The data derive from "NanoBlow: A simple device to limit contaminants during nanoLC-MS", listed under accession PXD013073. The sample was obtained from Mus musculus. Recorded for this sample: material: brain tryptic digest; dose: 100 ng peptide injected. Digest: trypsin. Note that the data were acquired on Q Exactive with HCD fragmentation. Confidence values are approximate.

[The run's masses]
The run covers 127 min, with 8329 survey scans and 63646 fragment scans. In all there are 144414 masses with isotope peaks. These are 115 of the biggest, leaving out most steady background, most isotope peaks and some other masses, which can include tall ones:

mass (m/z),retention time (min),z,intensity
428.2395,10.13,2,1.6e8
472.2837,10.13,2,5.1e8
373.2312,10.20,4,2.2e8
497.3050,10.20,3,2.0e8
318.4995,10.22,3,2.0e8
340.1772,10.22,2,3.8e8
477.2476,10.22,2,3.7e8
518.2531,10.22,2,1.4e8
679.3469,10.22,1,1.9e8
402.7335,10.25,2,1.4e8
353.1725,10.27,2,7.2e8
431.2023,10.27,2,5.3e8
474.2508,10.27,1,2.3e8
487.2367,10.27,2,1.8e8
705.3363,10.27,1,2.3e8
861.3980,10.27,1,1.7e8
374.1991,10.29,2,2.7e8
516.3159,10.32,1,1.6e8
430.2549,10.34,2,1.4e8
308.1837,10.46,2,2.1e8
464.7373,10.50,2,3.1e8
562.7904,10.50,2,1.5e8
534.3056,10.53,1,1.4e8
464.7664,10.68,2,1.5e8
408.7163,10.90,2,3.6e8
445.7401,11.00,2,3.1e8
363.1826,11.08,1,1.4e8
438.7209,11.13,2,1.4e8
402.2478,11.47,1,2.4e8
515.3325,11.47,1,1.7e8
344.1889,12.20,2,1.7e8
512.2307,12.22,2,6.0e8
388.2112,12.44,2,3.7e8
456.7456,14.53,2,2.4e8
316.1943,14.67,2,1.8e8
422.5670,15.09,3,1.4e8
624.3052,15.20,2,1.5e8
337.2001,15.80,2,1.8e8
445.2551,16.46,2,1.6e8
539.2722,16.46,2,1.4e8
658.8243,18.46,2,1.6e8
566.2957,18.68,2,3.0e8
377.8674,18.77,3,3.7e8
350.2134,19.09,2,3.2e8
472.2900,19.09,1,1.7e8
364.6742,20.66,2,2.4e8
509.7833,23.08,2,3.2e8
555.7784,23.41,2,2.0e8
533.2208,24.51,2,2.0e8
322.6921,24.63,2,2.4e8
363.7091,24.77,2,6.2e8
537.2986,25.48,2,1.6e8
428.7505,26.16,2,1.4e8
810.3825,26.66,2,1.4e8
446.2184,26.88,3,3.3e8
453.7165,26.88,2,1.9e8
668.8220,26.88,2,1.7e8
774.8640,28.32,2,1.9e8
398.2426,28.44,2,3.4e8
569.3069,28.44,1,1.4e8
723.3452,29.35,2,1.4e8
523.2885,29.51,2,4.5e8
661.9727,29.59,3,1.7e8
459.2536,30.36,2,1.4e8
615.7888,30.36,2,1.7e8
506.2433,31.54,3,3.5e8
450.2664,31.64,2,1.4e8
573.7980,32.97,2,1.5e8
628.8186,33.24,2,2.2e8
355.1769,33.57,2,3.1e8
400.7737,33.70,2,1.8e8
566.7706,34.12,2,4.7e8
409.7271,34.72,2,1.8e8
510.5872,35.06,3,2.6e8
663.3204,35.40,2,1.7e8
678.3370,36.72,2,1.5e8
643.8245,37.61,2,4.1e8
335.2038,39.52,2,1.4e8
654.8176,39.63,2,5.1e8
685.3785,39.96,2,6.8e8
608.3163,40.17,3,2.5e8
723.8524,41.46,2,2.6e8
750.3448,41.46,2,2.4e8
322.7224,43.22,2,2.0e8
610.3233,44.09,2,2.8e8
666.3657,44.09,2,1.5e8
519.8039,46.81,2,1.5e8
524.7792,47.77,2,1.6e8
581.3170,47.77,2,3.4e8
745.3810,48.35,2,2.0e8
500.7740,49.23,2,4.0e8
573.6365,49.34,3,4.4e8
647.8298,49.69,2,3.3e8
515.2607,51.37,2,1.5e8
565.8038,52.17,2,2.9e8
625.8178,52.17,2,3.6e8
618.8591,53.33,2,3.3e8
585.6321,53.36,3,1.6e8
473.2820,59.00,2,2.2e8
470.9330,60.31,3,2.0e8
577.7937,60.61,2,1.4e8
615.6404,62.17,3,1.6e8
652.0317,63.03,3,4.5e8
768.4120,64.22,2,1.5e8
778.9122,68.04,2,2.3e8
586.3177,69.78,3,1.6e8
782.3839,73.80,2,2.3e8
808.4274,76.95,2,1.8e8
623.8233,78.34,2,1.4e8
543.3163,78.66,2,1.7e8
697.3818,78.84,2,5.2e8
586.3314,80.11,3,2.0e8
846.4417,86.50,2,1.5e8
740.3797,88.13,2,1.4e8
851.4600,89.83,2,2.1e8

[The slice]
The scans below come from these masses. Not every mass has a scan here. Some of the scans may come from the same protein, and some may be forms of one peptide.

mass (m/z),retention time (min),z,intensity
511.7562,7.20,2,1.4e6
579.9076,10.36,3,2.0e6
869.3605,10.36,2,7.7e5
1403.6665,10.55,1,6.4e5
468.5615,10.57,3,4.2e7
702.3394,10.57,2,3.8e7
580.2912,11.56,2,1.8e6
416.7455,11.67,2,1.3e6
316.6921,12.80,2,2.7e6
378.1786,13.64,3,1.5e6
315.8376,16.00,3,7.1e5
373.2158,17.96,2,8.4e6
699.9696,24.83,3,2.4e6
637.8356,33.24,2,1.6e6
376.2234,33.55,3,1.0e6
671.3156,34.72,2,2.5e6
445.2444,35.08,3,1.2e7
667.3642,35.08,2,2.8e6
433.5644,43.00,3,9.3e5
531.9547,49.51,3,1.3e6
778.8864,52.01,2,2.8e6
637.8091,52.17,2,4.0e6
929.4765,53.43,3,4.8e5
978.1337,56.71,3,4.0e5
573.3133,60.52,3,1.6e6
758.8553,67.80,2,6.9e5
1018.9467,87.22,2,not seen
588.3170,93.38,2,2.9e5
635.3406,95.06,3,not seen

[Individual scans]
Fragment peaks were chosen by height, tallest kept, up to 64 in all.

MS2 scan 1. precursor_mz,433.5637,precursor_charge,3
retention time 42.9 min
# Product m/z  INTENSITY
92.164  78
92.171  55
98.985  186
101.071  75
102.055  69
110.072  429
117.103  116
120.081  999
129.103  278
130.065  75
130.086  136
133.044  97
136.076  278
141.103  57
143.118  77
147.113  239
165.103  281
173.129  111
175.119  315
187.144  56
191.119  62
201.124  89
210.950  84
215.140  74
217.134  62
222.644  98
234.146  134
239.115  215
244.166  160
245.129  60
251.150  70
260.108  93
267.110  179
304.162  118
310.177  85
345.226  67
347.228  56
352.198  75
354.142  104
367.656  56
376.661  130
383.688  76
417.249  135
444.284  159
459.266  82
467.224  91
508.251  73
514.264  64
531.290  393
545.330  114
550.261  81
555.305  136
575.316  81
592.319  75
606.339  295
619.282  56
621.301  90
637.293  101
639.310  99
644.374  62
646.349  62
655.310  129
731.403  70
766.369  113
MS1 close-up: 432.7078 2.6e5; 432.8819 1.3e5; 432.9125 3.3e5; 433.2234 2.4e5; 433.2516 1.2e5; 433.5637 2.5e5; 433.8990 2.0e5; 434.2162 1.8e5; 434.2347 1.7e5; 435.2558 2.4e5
Identified fragments: y1+ +R at 175.119 | y2+ +E at 304.162 | y3+ +L at 417.249 | y4+ +N at 531.290 | y5+ +L at 644.374 | y6+ +S at 731.403 | b2+ +HE at 267.110 | b3+ +S at 354.142 | b4+ +L at 467.224 | b6+ +TS at 655.310 | y4-NH3+ at 514.264 | b5-H2O+ at 550.261 | b6-H2O+ at 637.293 | a2+ at 239.115 | immonium E at 102.055 | immonium H at 110.072
Putative peptide: HESLTSLNLER
Reliability: confident, 99%
Protein: Protein FAM162A (Fam162a, Q9D6U8)

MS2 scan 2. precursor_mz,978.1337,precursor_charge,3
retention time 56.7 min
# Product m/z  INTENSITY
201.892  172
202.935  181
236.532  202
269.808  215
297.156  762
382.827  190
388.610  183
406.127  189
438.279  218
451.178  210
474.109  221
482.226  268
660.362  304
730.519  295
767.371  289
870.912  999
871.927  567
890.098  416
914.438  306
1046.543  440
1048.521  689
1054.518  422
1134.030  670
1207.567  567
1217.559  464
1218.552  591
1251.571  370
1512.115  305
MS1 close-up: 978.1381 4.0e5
Identified fragments: none
Putative peptide: no reliable match

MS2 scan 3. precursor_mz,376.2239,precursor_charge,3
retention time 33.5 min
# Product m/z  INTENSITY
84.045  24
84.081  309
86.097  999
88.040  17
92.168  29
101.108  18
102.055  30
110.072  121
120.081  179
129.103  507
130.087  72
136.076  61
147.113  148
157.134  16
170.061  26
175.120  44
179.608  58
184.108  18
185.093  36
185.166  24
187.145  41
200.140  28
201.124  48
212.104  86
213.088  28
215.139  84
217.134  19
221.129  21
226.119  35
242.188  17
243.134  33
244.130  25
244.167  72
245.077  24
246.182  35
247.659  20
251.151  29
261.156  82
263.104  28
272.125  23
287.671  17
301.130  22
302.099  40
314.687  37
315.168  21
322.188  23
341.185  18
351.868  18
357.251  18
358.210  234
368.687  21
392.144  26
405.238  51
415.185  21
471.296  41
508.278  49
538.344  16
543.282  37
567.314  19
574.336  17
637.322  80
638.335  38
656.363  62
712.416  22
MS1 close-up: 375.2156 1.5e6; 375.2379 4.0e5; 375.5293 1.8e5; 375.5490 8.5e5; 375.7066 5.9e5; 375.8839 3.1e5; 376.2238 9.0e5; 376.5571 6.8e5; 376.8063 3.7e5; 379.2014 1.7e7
Identified fragments: y1+ +K at 147.113 | y2+ +N at 261.156 | y3+ +P at 358.210 | y3++ at 179.608 | y4+ +L at 471.296 | b2+ +LK at 242.188 | b5+ +DEG at 543.282 | b6+ +L at 656.363 | y1-H2O+ at 129.103 | y1-NH3+ at 130.087 | y2-NH3+ at 244.130 | y3-NH3+ at 341.185 | int. PN-CO at 184.108 | int. PN at 212.104 | int. DE at 245.077 | int. DEG at 302.099 | int. DEGL at 415.185 | immonium E-H2O at 84.045 | immonium K-NH3 at 84.081 | immonium L/I at 86.097 | immonium D at 88.040 | immonium K at 101.108 | immonium E at 102.055
Putative peptide: LKDEGLLPNK
Reliability: confident, 99%
Protein: Leucine carboxyl methyltransferase 1 (Lcmt1, A2RTH5)

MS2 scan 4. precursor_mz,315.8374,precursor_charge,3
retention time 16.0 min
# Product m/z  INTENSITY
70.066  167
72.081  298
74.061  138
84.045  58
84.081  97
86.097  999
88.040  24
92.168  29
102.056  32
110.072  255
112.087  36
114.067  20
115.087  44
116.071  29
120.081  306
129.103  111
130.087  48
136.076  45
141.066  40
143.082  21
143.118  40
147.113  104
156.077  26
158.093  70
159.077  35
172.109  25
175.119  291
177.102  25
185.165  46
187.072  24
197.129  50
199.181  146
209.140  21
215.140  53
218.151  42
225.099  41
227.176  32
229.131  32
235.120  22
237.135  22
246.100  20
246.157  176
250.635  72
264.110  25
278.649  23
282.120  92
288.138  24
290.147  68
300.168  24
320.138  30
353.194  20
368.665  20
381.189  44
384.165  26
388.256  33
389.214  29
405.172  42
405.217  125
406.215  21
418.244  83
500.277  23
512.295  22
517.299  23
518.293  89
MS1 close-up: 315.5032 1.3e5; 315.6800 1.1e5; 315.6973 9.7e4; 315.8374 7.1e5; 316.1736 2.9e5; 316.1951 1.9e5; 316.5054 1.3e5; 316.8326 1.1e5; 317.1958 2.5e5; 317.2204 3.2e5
Identified fragments: y1+ +R at 175.119 | y2+ +A at 246.157 | y4+ +TA at 418.244 | b3+ +GSH at 282.120 | b4+ +V at 381.189 | y1-NH3+ at 158.093 | y2-NH3+ at 229.131 | y3-NH3+ at 300.168 | b3-H2O+ at 264.110 | a4+ at 353.194 | immonium V at 72.081 | immonium T at 74.061 | immonium H at 110.072 | immonium R-NH3 at 112.087 | immonium F at 120.081
Putative peptide: GSHVFTAAR
Reliability: confident, 99%
Protein: Lupus La protein homolog (Ssb, P32067)

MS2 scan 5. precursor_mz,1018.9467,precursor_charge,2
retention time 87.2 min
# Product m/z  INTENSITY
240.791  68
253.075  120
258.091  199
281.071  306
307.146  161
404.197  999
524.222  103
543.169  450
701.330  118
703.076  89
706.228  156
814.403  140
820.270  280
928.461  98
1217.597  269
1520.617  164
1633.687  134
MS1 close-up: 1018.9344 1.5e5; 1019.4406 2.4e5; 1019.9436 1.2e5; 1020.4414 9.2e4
Identified fragments: y2+ +C[Carbamidomethyl]K at 307.146 | y3+ +P at 404.197 | y10+ at 1217.597 | b2+ +C[Pyro-carbamidomethyl]H at 281.071 | b4+ +FD at 543.169 | b5+ +Y at 706.228 | b6+ +N at 820.270 | b12+ at 1520.617 | b13+ +I at 1633.687 | a2+ at 253.075 | int. PC[Carbamidomethyl] at 258.091 | int. PFNDNL at 701.330
Putative peptide: C[Pyro-carbamidomethyl]HFDYNPFNDNLIPC[Carbamidomethyl]K
Reliability: tentative, 40%
Protein: Protein PALS2 (Pals2, Q9JLB0), if the peptide is right

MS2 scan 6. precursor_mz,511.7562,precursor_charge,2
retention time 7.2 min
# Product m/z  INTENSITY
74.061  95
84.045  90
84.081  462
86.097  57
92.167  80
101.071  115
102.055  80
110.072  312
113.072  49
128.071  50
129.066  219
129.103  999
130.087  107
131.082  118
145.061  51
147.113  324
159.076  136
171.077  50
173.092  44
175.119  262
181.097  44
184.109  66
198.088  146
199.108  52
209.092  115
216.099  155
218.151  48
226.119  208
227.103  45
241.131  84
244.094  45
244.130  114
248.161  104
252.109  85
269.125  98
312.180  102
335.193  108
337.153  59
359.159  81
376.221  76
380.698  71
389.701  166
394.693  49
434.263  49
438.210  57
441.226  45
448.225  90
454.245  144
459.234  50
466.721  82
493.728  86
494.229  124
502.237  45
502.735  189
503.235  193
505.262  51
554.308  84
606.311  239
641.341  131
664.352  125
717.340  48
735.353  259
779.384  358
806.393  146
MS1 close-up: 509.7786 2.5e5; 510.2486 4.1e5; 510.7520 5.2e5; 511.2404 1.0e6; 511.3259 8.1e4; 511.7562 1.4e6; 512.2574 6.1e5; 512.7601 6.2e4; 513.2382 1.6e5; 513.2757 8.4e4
Identified fragments: y1+ +K at 147.113 | y2+ +T at 248.161 | y3+ +S at 335.193 | y4+ +V at 434.263 | y6+ +TE at 664.352 | y7+ +D at 779.384 | y8++ +K at 454.245 | b2+ +DK at 244.130 | b3+ +D at 359.159 | y1-H2O+ at 129.103 | y1-NH3+ at 130.087 | b2-H2O+ at 226.119 | b2-NH3+ at 227.103 | prec-NH3++ at 503.235 | immonium T at 74.061 | immonium E-H2O at 84.045 | immonium K-NH3 at 84.081 | immonium E at 102.055
Putative peptide: DKDTEVSTK
Reliability: confident, 99%
Protein: Reticulon-1 (Rtn1, Q8K0T0)
Probable second peptide in the scan: AGSAETESAAK, 2+, precursor 511.24. Ions: b2+ at 129.066 | b3+ at 216.099 | y2+ at 218.151 | y4+ at 376.221 | y5+ at 505.262 | y6+ at 606.311 | y7+ at 735.353 | y8+ at 806.393

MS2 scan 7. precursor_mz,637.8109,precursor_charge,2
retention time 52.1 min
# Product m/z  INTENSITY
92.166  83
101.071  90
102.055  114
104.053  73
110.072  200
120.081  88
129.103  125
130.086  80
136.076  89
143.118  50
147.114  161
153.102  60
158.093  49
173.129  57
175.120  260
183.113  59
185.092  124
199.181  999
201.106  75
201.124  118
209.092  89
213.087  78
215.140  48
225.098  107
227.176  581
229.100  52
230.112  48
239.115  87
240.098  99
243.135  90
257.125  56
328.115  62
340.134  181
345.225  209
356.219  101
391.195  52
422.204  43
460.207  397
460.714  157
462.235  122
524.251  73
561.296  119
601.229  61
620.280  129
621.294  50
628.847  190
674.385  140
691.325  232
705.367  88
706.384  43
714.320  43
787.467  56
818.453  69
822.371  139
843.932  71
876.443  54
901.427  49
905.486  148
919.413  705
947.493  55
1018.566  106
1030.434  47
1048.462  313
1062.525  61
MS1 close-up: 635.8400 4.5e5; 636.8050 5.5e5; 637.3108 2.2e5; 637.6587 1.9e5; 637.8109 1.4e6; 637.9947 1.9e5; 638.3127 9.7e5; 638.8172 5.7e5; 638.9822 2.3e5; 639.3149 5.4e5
Identified fragments: y1+ +R at 175.120 | y3+ +TD at 391.195 | y4+ +A at 462.235 | y5+ +V at 561.296 | y6+ +L at 674.385 | y7+ +L at 787.467 | y8+ +C[Carbamidomethyl] at 947.493 | y9+ +D at 1062.525 | b2+ +DP at 213.087 | b3+ +D at 328.115 | b5+ +C[Carbamidomethyl]L at 601.229 | b6+ +L at 714.320 | y1-NH3+ at 158.093 | a2+ at 185.092
Putative peptide: DPDC[Carbamidomethyl]LLVATDR
Reliability: fairly confident, 90%
Protein: Chronophin (Pdxp, P60487)

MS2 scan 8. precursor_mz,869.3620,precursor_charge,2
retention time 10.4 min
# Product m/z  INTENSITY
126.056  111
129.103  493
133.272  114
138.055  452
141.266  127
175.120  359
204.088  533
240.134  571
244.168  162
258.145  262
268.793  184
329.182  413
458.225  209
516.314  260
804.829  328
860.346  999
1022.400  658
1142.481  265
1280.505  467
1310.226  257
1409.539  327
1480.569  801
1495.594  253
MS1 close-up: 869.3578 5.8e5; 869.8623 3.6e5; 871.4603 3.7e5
Identified fragments: y1+ +R at 175.120 | y10+ at 1022.400 | y12+ +EE at 1280.505 | y13+ +E at 1409.539 | y14+ +A at 1480.569 | y15++ +K at 804.829 | b2+ +EK at 258.145 | b3+ +A at 329.182 | b4+ +E at 458.225 | b2-H2O+ at 240.134 | prec-H2O++ at 860.346
Putative peptide: EKAEEEGGSEEEGSDR
Reliability: fairly confident, 90%
Protein: Neurofilament medium polypeptide (Nefm, P08553)

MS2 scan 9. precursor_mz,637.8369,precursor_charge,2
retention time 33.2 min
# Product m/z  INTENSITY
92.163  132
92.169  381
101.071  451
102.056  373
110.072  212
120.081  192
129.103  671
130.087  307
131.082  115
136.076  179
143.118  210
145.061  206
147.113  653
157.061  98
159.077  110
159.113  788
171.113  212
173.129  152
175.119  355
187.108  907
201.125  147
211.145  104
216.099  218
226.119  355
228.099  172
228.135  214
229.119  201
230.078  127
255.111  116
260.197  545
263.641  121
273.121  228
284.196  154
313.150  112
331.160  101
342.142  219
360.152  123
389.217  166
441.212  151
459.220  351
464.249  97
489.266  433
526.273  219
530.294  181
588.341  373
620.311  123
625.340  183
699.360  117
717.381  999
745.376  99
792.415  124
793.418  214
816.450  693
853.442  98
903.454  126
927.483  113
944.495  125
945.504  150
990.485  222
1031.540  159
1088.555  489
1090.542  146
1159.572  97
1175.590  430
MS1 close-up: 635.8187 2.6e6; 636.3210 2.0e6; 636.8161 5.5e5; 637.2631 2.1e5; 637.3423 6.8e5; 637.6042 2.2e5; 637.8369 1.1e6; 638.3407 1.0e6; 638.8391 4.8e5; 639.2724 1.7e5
Identified fragments: y1+ +K at 147.113 | y2+ +I at 260.197 | y4+ +ND at 489.266 | y5+ +V at 588.341 | y6+ +E at 717.381 | y7+ +V at 816.450 | y8+ +Q at 944.495 | y9+ +S at 1031.540 | y10+ +G at 1088.555 | y11+ +S at 1175.590 | b2+ +VS at 187.108 | b4+ +GS at 331.160 | b5+ +Q at 459.220 | y1-H2O+ at 129.103 | y1-NH3+ at 130.087 | y6-H2O+ at 699.360 | y8-NH3+ at 927.483 | y8-NH3++ at 464.249 | b3-H2O+ at 226.119 | b4-H2O+ at 313.150 | b5-H2O+ at 441.212 | a2+ at 159.113 | int. SG at 145.061 | int. VE-CO at 201.125 | int. SQ at 216.099 | int. QV at 228.135 | int. VE at 229.119 | int. ND at 230.078 | int. GSQ-H2O at 255.111 | int. GSQ at 273.121 | int. SGSQ at 360.152 | immonium Q at 101.071 | immonium E at 102.056
Putative peptide: VSGSQVEVNDIK
Reliability: confident, 99%
Protein: SLIT-ROBO Rho GTPase-activating protein 2 (Srgap2, Q91Z67) (or a close relative)

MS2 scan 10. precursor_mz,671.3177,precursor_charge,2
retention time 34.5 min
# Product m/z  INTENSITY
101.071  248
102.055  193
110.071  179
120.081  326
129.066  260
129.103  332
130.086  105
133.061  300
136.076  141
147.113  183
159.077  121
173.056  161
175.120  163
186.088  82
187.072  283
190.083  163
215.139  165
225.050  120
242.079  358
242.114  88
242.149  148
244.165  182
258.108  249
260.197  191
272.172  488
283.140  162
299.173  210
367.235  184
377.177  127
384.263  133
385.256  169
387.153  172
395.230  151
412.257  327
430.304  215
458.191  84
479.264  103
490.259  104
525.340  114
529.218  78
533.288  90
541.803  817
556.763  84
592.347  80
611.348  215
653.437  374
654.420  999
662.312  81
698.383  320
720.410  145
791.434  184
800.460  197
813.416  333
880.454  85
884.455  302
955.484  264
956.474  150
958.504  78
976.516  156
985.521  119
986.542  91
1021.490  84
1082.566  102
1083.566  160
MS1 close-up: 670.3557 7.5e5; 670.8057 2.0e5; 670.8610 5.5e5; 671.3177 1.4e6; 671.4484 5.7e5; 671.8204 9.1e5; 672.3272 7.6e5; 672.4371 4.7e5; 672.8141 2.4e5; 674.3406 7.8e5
Identified fragments: y1+ +R at 175.120 | y2+ +P at 272.172 | y3+ +L at 385.256 | y5+ +PE at 611.348 | y6+ +S at 698.383 | y7+ +D at 813.416 | y8+ +A at 884.455 | y9+ +A at 955.484 | b2+ +AG at 129.066 | b3+ +E at 258.108 | b4+ +E at 387.153 | b5+ +A at 458.191 | b6+ +A at 529.218 | a2+ at 101.071 | prec-H2O++ at 662.312 | immonium E at 102.055
Putative peptide: AGEEAADSPELPR
Reliability: confident, 99%
Protein: Ferredoxin-2, mitochondrial (Fdx2, Q9CPW2)

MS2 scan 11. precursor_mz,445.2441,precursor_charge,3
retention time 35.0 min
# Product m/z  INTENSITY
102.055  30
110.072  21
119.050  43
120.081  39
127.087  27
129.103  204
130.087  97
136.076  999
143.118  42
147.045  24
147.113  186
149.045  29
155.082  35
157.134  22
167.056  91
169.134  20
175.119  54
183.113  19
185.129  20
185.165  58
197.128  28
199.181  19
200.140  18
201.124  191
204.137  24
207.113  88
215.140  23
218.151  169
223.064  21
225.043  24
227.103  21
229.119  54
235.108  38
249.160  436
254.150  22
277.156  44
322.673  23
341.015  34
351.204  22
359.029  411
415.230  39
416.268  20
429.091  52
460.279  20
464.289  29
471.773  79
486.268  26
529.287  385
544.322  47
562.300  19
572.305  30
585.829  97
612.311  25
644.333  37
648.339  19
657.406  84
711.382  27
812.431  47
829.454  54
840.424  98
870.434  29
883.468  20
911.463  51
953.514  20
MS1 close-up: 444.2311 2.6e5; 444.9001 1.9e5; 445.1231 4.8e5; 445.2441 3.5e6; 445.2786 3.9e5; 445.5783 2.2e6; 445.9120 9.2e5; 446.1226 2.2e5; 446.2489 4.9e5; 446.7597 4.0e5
Identified fragments: y1+ +K at 147.113 | y2+ +A at 218.151 | y5+ +PQE at 572.305 | y7+ +TR at 829.454 | y7++ at 415.230 | y8++ +I at 471.773 | y9++ +D at 529.287 | y10++ +I at 585.829 | b2+ +YI at 277.156 | y1-H2O+ at 129.103 | y1-NH3+ at 130.087 | y2-H2O+ at 200.140 | y2-NH3+ at 201.124 | y6-NH3+ at 711.382 | y7-NH3+ at 812.431 | a2+ at 249.160 | int. IT-H2O at 197.128 | int. IT at 215.140 | int. ID at 229.119 | int. DITR at 486.268 | immonium E at 102.055 | immonium Y at 136.076
Putative peptide: YIDITRPQEAK
Reliability: confident, 99%
Protein: Reticulon-1 (Rtn1, Q8K0T0)

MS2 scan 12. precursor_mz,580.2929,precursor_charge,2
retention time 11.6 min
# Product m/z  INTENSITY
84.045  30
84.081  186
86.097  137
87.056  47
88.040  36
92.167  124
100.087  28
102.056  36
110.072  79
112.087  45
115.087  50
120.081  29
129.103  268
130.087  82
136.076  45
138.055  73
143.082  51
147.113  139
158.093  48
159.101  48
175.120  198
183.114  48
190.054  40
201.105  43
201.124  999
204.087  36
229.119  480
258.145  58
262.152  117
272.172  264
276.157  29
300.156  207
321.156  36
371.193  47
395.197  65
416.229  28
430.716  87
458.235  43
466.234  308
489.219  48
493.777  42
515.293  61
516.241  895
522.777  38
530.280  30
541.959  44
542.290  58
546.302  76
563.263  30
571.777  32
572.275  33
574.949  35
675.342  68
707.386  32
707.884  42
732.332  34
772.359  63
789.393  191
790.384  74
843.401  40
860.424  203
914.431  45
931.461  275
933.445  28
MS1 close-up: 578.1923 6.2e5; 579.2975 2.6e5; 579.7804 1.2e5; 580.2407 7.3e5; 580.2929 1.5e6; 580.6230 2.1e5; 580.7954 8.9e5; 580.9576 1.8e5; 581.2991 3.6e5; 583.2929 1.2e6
Identified fragments: y1+ +K at 147.113 | y4+ +ENR at 546.302 | y5+ +E at 675.342 | y6+ +N at 789.393 | y6++ at 395.197 | y7+ +A at 860.424 | y7++ at 430.716 | y8+ +A at 931.461 | y8++ at 466.234 | y9++ +I at 522.777 | b2+ +DI at 229.119 | b3+ +A at 300.156 | b4+ +A at 371.193 | y1-H2O+ at 129.103 | y1-NH3+ at 130.087 | y6-NH3+ at 772.359 | y7-NH3+ at 843.401 | y8-NH3+ at 914.431 | a1+ at 88.040 | a2+ at 201.124 | prec-NH3++ at 571.777 | int. AA-CO at 115.087 | int. AA at 143.082 | immonium E-H2O at 84.045 | immonium K-NH3 at 84.081 | immonium L/I at 86.097 | immonium N at 87.056 | immonium E at 102.056 | immonium R-NH3 at 112.087 | prec-NH3++ isotope at 572.275
Putative peptide: DIAANEENRK
Reliability: confident, 99%
Protein: Adapter Sh3bgrl (Sh3bgrl, Q9JJU8)

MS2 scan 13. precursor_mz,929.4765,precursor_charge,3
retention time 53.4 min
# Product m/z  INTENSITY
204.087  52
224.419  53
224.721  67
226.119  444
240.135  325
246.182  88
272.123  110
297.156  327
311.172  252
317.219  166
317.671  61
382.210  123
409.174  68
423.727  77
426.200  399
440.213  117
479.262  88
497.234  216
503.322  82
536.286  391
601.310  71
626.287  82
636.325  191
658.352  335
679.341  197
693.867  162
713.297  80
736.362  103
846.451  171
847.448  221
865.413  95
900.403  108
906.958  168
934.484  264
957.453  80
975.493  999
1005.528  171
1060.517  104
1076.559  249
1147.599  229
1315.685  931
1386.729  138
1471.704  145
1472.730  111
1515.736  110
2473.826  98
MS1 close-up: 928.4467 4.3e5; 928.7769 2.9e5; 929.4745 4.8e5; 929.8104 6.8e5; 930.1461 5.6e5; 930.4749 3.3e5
Identified fragments: y2+ +VK at 246.182 | y3+ +A at 317.219 | y5+ +SV at 503.322 | y8+ +SEQ at 847.448 | y9+ +S at 934.484 | y10+ +A at 1005.528 | y11+ +A at 1076.559 | y12+ +A at 1147.599 | y14+ +PA at 1315.685 | y14++ at 658.352 | y15+ +A at 1386.729 | y15++ at 693.867 | b2+ +[Carbamidomethyl]-AP at 226.119 | b3+ +A at 297.156 | b6+ +PAA at 536.286 | b10+ at 846.451 | b11+ +E at 975.493 | b16+ at 1471.704 | y13-NH3++ at 601.310 | int. APA at 240.135 | int. AAE at 272.123 | int. APAA at 311.172 | int. PAAAA at 382.210 | int. AEPQ at 426.200 | int. PAAAE at 440.213 | int. PAAPAA at 479.262 | int. PQAEA at 497.234
Putative peptide: [Carbamidomethyl]-APAPAAPAAAEPQAEAPAAAASSEQSVAVK
Reliability: leaning, 65%
Protein: Brain acid soluble protein 1 (Basp1, Q91XV3), if the peptide is right

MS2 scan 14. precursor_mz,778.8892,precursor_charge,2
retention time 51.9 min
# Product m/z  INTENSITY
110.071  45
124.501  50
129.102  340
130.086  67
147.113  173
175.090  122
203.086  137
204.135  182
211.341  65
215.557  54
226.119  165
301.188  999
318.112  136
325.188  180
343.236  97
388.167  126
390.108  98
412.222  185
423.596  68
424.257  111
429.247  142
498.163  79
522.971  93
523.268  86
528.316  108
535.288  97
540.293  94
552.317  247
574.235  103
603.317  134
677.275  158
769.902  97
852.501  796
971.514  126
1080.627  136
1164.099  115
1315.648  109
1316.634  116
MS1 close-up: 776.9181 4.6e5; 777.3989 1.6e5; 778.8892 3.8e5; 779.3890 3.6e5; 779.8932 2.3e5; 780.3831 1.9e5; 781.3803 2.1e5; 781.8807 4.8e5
Identified fragments: y1+ +K at 147.113 | y2+ +G at 204.135 | y3+ +P at 301.188 | y4+ +Q at 429.247 | y5+ +V at 528.316 | y8+ +PQV at 852.501 | b2+ +MA at 203.086 | b3+ +D at 318.112 | y1-H2O+ at 129.102 | y1-NH3+ at 130.086 | y4-NH3+ at 412.222 | a2+ at 175.090 | int. PQ at 226.119 | int. PQV at 325.188 | int. C[Carbamidomethyl]GGL at 388.167 | int. DC[Carbamidomethyl]GG at 390.108 | int. PQVV at 424.257 | int. PQVVQ at 552.317
Putative peptide: MADC[Carbamidomethyl]GGLPQVVQPGK
Reliability: confident, 99%
Protein: Protein NDRG3 (Ndrg3, Q9QYF9)

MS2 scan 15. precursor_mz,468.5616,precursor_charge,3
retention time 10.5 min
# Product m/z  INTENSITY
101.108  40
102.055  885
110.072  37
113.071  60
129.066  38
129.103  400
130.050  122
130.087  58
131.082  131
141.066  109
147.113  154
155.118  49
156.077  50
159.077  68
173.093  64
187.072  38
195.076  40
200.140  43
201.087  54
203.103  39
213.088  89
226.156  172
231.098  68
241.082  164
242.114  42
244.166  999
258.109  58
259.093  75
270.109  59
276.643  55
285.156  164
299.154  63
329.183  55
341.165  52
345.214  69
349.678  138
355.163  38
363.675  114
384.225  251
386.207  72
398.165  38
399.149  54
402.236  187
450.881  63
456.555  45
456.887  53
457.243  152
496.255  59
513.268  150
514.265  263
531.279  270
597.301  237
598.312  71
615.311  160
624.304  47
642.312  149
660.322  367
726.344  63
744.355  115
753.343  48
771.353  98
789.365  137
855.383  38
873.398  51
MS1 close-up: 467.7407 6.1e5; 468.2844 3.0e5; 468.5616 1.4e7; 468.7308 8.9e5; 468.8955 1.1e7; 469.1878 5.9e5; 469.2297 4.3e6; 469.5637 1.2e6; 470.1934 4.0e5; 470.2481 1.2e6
Identified fragments: y1+ +K at 147.113 | y2+ +P at 244.166 | y3+ +T at 345.214 | y4+ +G at 402.236 | y5+ +E at 531.279 | y6+ +E at 660.322 | y7+ +E at 789.365 | b2+ +KA at 200.140 | b3+ +E at 329.183 | b4+ +G at 386.207 | b5+ +A at 457.243 | b6+ +G at 514.265 | b7+ +T at 615.311 | b8+ +E at 744.355 | b9+ +E at 873.398 | y1-H2O+ at 129.103 | y1-NH3+ at 130.087 | y2-H2O+ at 226.156 | y4-H2O+ at 384.225 | y5-H2O+ at 513.268 | y6-H2O+ at 642.312 | y7-H2O+ at 771.353 | b6-H2O+ at 496.255 | b7-H2O+ at 597.301 | b7-H2O++ at 299.154 | b8-H2O+ at 726.344 | b8-H2O++ at 363.675 | b9-H2O+ at 855.383 | a1+ at 101.108 | int. GA at 129.066 | int. GT-CO at 131.082 | int. GT-H2O at 141.066 | int. GT at 159.077 | int. AE-CO at 173.093 | int. EG at 187.072 | int. AE at 201.087 | int. TE-CO at 203.103 | int. TE-H2O at 213.088 | int. TE at 231.098 | int. EE-H2O at 241.082 | int. AEG at 258.109 | int. EE at 259.093 | immonium E at 102.055
Putative peptide: KAEGAGTEEEGTPK
Reliability: confident, 99%
Protein: Brain acid soluble protein 1 (Basp1, Q91XV3)

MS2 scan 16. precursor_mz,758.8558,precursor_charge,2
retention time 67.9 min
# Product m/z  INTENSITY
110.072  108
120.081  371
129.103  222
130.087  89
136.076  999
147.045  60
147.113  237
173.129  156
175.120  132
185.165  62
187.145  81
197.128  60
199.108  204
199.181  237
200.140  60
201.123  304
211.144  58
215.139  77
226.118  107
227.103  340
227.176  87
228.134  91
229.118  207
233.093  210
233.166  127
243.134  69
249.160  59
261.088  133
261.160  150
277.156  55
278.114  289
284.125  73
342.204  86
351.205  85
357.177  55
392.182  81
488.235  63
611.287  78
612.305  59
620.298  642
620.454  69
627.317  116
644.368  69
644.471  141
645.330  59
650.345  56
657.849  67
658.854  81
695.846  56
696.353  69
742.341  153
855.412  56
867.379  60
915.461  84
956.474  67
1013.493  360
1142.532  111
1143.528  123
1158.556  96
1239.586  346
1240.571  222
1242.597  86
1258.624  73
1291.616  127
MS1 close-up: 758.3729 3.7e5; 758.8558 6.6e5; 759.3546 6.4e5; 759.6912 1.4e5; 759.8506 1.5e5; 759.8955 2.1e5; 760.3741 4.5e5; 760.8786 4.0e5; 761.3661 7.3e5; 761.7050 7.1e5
Identified fragments: y1+ +K at 147.113 | y3+ +GF at 351.205 | y5+ +FE at 627.317 | y6+ +D at 742.341 | y8+ +TI at 956.474 | y9+ +G at 1013.493 | y10+ +E at 1142.532 | y11+ +P at 1239.586 | y11++ at 620.298 | b2+ +YN at 278.114 | y1-H2O+ at 129.103 | y1-NH3+ at 130.087 | y2-NH3+ at 277.156 | y11-H2O++ at 611.287 | b2-NH3+ at 261.088 | int. TI-CO at 187.145 | int. TI-H2O at 197.128 | int. PE-CO at 199.108 | int. ID-CO at 201.123 | int. TI at 215.139 | int. PE at 227.103 | int. ID at 229.118 | int. PEG at 284.125 | immonium F at 120.081 | immonium Y at 136.076 | y10+ isotope at 1143.528
Putative peptide: YNPEGTIDFEGFK
Reliability: confident, 99%
Protein: a variant or close relative of Diacylglycerol kinase beta (Dgkb, Q6NS52)

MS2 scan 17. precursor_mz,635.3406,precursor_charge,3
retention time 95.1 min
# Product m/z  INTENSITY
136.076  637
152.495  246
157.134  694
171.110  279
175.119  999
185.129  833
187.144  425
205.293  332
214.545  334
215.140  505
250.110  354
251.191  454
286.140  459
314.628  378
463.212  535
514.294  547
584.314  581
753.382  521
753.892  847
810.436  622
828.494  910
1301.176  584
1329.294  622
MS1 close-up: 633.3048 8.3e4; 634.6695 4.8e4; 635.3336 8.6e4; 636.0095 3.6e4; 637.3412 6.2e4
Identified fragments: none
Putative peptide: unidentified

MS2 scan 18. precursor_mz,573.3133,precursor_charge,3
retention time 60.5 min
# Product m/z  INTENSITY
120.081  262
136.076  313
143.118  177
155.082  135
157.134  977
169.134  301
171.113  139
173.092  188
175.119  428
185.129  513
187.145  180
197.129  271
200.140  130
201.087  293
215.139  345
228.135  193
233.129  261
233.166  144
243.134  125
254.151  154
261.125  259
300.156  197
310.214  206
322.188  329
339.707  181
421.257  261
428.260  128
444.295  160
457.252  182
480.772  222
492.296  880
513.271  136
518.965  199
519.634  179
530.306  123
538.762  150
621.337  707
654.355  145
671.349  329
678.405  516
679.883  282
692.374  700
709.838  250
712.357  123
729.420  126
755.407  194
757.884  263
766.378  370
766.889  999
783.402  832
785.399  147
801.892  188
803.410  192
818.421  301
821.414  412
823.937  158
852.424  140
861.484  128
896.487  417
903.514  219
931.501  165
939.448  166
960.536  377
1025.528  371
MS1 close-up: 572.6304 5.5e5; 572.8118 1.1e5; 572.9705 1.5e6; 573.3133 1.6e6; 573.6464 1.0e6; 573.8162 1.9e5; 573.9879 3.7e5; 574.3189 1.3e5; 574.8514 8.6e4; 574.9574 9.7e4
Identified fragments: y1+ +R at 175.119 | y4+ +GVL at 444.295 | y6+ +PH at 678.405 | y6++ at 339.707 | y8+ +PQ at 903.514 | y9+ +G at 960.536 | y9++ at 480.772 | y13++ at 679.883 | y14++ +V at 729.420 | y15+++ +P at 518.965 | b2+ +YP at 261.125 | b5+ +VGI at 530.306 | a2+ at 233.129 | immonium Y at 136.076
Putative peptide: YPVGIEVGPQPHGVLR
Reliability: fairly confident, 90%
Protein: Aspartoacylase (Aspa, Q8R3P0)

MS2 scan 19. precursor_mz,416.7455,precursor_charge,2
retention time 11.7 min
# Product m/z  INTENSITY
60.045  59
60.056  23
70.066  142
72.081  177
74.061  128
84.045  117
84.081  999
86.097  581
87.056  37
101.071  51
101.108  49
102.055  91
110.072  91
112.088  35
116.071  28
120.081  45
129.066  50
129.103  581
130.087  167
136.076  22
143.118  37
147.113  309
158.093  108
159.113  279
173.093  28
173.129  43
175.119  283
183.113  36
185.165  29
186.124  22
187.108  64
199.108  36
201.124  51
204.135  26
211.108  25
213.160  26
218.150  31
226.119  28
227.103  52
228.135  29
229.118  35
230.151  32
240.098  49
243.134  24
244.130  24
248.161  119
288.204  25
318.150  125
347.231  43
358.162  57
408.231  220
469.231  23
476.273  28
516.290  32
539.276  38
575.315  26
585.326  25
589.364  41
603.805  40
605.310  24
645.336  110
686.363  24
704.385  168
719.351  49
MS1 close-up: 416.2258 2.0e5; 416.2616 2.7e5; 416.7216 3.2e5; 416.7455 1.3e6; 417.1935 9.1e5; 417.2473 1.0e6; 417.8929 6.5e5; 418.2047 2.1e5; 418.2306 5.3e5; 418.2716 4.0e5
Identified fragments: y1+ +K at 147.113 | y2+ +T at 248.161 | y3+ +V at 347.231 | y4+ +E at 476.273 | y5+ +I at 589.364 | y6+ +D at 704.385 | b2+ +KD at 244.130 | b5+ +IEV at 585.326 | y1-H2O+ at 129.103 | y1-NH3+ at 130.087 | y2-H2O+ at 230.151 | b2-H2O+ at 226.119 | b2-NH3+ at 227.103 | b4-NH3+ at 469.231 | a1+ at 101.108 | prec-NH3++ at 408.231 | int. DIE at 358.162 | immonium V at 72.081 | immonium T at 74.061 | immonium E-H2O at 84.045 | immonium K-NH3 at 84.081 | immonium L/I at 86.097 | immonium E at 102.055
Putative peptide: KDIEVTK
Reliability: confident, 99%
Protein: Electrogenic aspartate/glutamate antiporter SLC25A12, mitochondrial (Slc25a12, Q8BH59)

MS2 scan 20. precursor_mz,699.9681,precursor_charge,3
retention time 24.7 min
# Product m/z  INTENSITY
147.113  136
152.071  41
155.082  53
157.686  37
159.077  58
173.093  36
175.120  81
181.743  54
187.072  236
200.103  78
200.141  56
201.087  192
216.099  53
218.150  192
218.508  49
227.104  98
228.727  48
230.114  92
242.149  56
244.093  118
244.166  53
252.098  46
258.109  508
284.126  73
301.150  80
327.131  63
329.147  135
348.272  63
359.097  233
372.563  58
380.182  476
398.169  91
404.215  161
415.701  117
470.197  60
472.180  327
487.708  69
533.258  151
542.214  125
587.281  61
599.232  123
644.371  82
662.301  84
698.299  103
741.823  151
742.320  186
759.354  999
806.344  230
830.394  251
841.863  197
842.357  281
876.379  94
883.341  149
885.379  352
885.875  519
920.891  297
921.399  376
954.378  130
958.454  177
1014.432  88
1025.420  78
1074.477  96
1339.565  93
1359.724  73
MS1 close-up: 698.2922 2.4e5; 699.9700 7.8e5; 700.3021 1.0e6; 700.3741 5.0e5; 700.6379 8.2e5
Identified fragments: none
Putative peptide: unknown

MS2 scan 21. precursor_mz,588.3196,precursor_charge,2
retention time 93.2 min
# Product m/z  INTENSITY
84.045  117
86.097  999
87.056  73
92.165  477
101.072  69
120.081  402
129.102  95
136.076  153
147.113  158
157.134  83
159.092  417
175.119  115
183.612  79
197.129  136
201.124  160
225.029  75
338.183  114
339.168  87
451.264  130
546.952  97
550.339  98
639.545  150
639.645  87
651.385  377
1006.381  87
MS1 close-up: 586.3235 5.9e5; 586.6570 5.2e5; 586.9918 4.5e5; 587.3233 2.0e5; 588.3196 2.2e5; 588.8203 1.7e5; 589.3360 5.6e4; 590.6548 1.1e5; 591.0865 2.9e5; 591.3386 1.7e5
Identified fragments: y1+ +R at 175.119 | y2+ +Y at 338.183 | y3+ +L at 451.264 | y4+ +V at 550.339 | y5+ +T at 651.385 | b3+ +[Gln->pyro-Glu]-QIN at 339.168 | a1+ at 84.045 | a2+ at 197.129 | int. TV at 201.124 | immonium L/I at 86.097 | immonium N at 87.056 | immonium Q at 101.072 | immonium Y at 136.076 | immonium W at 159.092
Putative peptide: [Gln->pyro-Glu]-QINWTVLYR
Reliability: confident, 99%
Protein: Large ribosomal subunit protein eL24 (Rpl24, Q8BP67)

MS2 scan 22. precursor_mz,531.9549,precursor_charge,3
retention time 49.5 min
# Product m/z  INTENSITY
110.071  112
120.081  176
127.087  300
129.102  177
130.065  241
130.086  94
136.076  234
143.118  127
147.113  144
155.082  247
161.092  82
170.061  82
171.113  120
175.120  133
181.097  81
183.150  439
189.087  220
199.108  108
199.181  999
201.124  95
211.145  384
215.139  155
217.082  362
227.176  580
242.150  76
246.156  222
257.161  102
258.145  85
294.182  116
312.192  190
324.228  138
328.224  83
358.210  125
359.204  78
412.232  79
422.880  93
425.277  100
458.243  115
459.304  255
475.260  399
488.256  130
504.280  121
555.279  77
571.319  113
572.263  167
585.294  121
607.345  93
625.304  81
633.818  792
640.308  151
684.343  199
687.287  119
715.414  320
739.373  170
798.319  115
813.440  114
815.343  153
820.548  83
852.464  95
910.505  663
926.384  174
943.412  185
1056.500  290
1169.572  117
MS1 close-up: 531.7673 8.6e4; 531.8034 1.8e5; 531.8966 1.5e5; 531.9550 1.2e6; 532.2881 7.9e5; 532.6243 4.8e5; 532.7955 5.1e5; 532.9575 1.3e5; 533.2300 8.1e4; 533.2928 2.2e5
Identified fragments: y1+ +K at 147.113 | y3+ +HQ at 412.232 | y4+ +C[Carbamidomethyl] at 572.263 | y5+ +D at 687.287 | y6+ +Q at 815.343 | y7+ +Q at 943.412 | y8+ +L at 1056.500 | y9+ +L at 1169.572 | y9++ at 585.294 | y10++ +P at 633.818 | y10+++ at 422.880 | y11++ +T at 684.343 | b2+ +IL at 227.176 | b3+ +T at 328.224 | b4+ +P at 425.277 | y1-H2O+ at 129.102 | y1-NH3+ at 130.086 | y2-H2O+ at 257.161 | y2-NH3+ at 258.145 | y6-NH3+ at 798.319 | y7-NH3+ at 926.384 | y10-NH3++ at 625.304 | a2+ at 199.181 | int. LTP-H2O at 294.182 | int. LTP at 312.192 | int. PLL at 324.228 | immonium H at 110.071
Putative peptide: ILTPLLQQDC[Carbamidomethyl]HQK
Reliability: confident, 99%
Protein: CD81 antigen (Cd81, P35762)

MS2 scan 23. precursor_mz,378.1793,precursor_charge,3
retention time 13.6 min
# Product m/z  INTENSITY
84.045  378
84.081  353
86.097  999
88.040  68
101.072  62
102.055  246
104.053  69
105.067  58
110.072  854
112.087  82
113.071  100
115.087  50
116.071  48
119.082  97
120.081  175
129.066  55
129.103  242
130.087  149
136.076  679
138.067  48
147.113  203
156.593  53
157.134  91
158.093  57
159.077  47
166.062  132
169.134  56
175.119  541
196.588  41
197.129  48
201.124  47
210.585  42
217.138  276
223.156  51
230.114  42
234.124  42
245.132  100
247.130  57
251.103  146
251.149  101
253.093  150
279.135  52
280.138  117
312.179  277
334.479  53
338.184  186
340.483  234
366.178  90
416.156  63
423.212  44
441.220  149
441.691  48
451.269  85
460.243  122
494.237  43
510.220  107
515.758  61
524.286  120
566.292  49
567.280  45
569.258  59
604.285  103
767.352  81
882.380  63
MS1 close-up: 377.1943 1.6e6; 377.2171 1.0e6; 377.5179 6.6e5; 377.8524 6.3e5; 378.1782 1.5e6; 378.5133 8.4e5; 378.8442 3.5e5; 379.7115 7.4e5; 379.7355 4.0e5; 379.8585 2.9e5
Identified fragments: y1+ +R at 175.119 | y2+ +H at 312.179 | y2++ at 156.593 | y3+ +E at 441.220 | y4+ +Y at 604.285 | y5+ +Y at 767.352 | y6+ +D at 882.380 | y6++ at 441.691 | y7++ +H at 510.220 | y7+++ at 340.483 | b2+ +IH at 251.149 | b3+ +D at 366.178 | y1-NH3+ at 158.093 | y3-H2O+ at 423.212 | a2+ at 223.156 | a3+ at 338.184 | int. HD at 253.093 | int. HDY at 416.156 | immonium E-H2O at 84.045 | immonium L/I at 86.097 | immonium D at 88.040 | immonium E at 102.055 | immonium H at 110.072 | immonium R-NH3 at 112.087 | immonium Y at 136.076
Putative peptide: IHDYYEHR
Reliability: confident, 99%
Protein: Potassium/sodium hyperpolarization-activated cyclic nucleotide-gated channel 1 (Hcn1, O88704) (or a close relative)

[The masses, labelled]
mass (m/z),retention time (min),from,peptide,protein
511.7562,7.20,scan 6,DKDTEVSTK,Rtn1
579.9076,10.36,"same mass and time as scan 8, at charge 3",EKAEEEGGSEEEGSDR,Nefm
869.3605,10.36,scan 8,EKAEEEGGSEEEGSDR,Nefm
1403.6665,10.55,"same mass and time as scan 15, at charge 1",KAEGAGTEEEGTPK,Basp1
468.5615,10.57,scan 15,KAEGAGTEEEGTPK,Basp1
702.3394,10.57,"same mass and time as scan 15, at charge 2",KAEGAGTEEEGTPK,Basp1
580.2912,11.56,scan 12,DIAANEENRK,Sh3bgrl
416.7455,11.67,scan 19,KDIEVTK,Slc25a12
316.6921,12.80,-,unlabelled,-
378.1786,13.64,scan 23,IHDYYEHR,Hcn1 (or a close relative)
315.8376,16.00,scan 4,GSHVFTAAR,Ssb
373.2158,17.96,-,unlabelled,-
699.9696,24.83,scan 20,unlabelled,-
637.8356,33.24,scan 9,VSGSQVEVNDIK,Srgap2 (or a close relative)
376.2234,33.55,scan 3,LKDEGLLPNK,Lcmt1
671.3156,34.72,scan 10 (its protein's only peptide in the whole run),AGEEAADSPELPR,Fdx2 (rests on one peptide)
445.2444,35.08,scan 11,YIDITRPQEAK,Rtn1
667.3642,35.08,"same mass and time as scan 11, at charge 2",YIDITRPQEAK,Rtn1
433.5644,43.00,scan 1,HESLTSLNLER,Fam162a
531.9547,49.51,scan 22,ILTPLLQQDC[Carbamidomethyl]HQK,Cd81
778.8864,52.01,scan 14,MADC[Carbamidomethyl]GGLPQVVQPGK,Ndrg3
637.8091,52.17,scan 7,DPDC[Carbamidomethyl]LLVATDR,Pdxp
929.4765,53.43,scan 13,[Carbamidomethyl]-APAPAAPAAAEPQAEAPAAAASSEQSVAVK (uncertain),"Basp1, if the peptide is right"
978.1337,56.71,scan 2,unlabelled,-
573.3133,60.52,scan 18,YPVGIEVGPQPHGVLR,Aspa
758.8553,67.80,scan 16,YNPEGTIDFEGFK,a variant or close relative of Dgkb
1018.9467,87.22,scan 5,C[Pyro-carbamidomethyl]HFDYNPFNDNLIPC[Carbamidomethyl]K (only a guess),"Pals2, if the peptide is right"
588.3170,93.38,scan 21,[Gln->pyro-Glu]-QINWTVLYR,Rpl24
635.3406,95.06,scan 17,unlabelled,-

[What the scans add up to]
- Scans 6 and 11: 2 peptides of Reticulon-1 (Rtn1, Q8K0T0). These scans cover residues 196-206 and 224-232 of its 780 residues.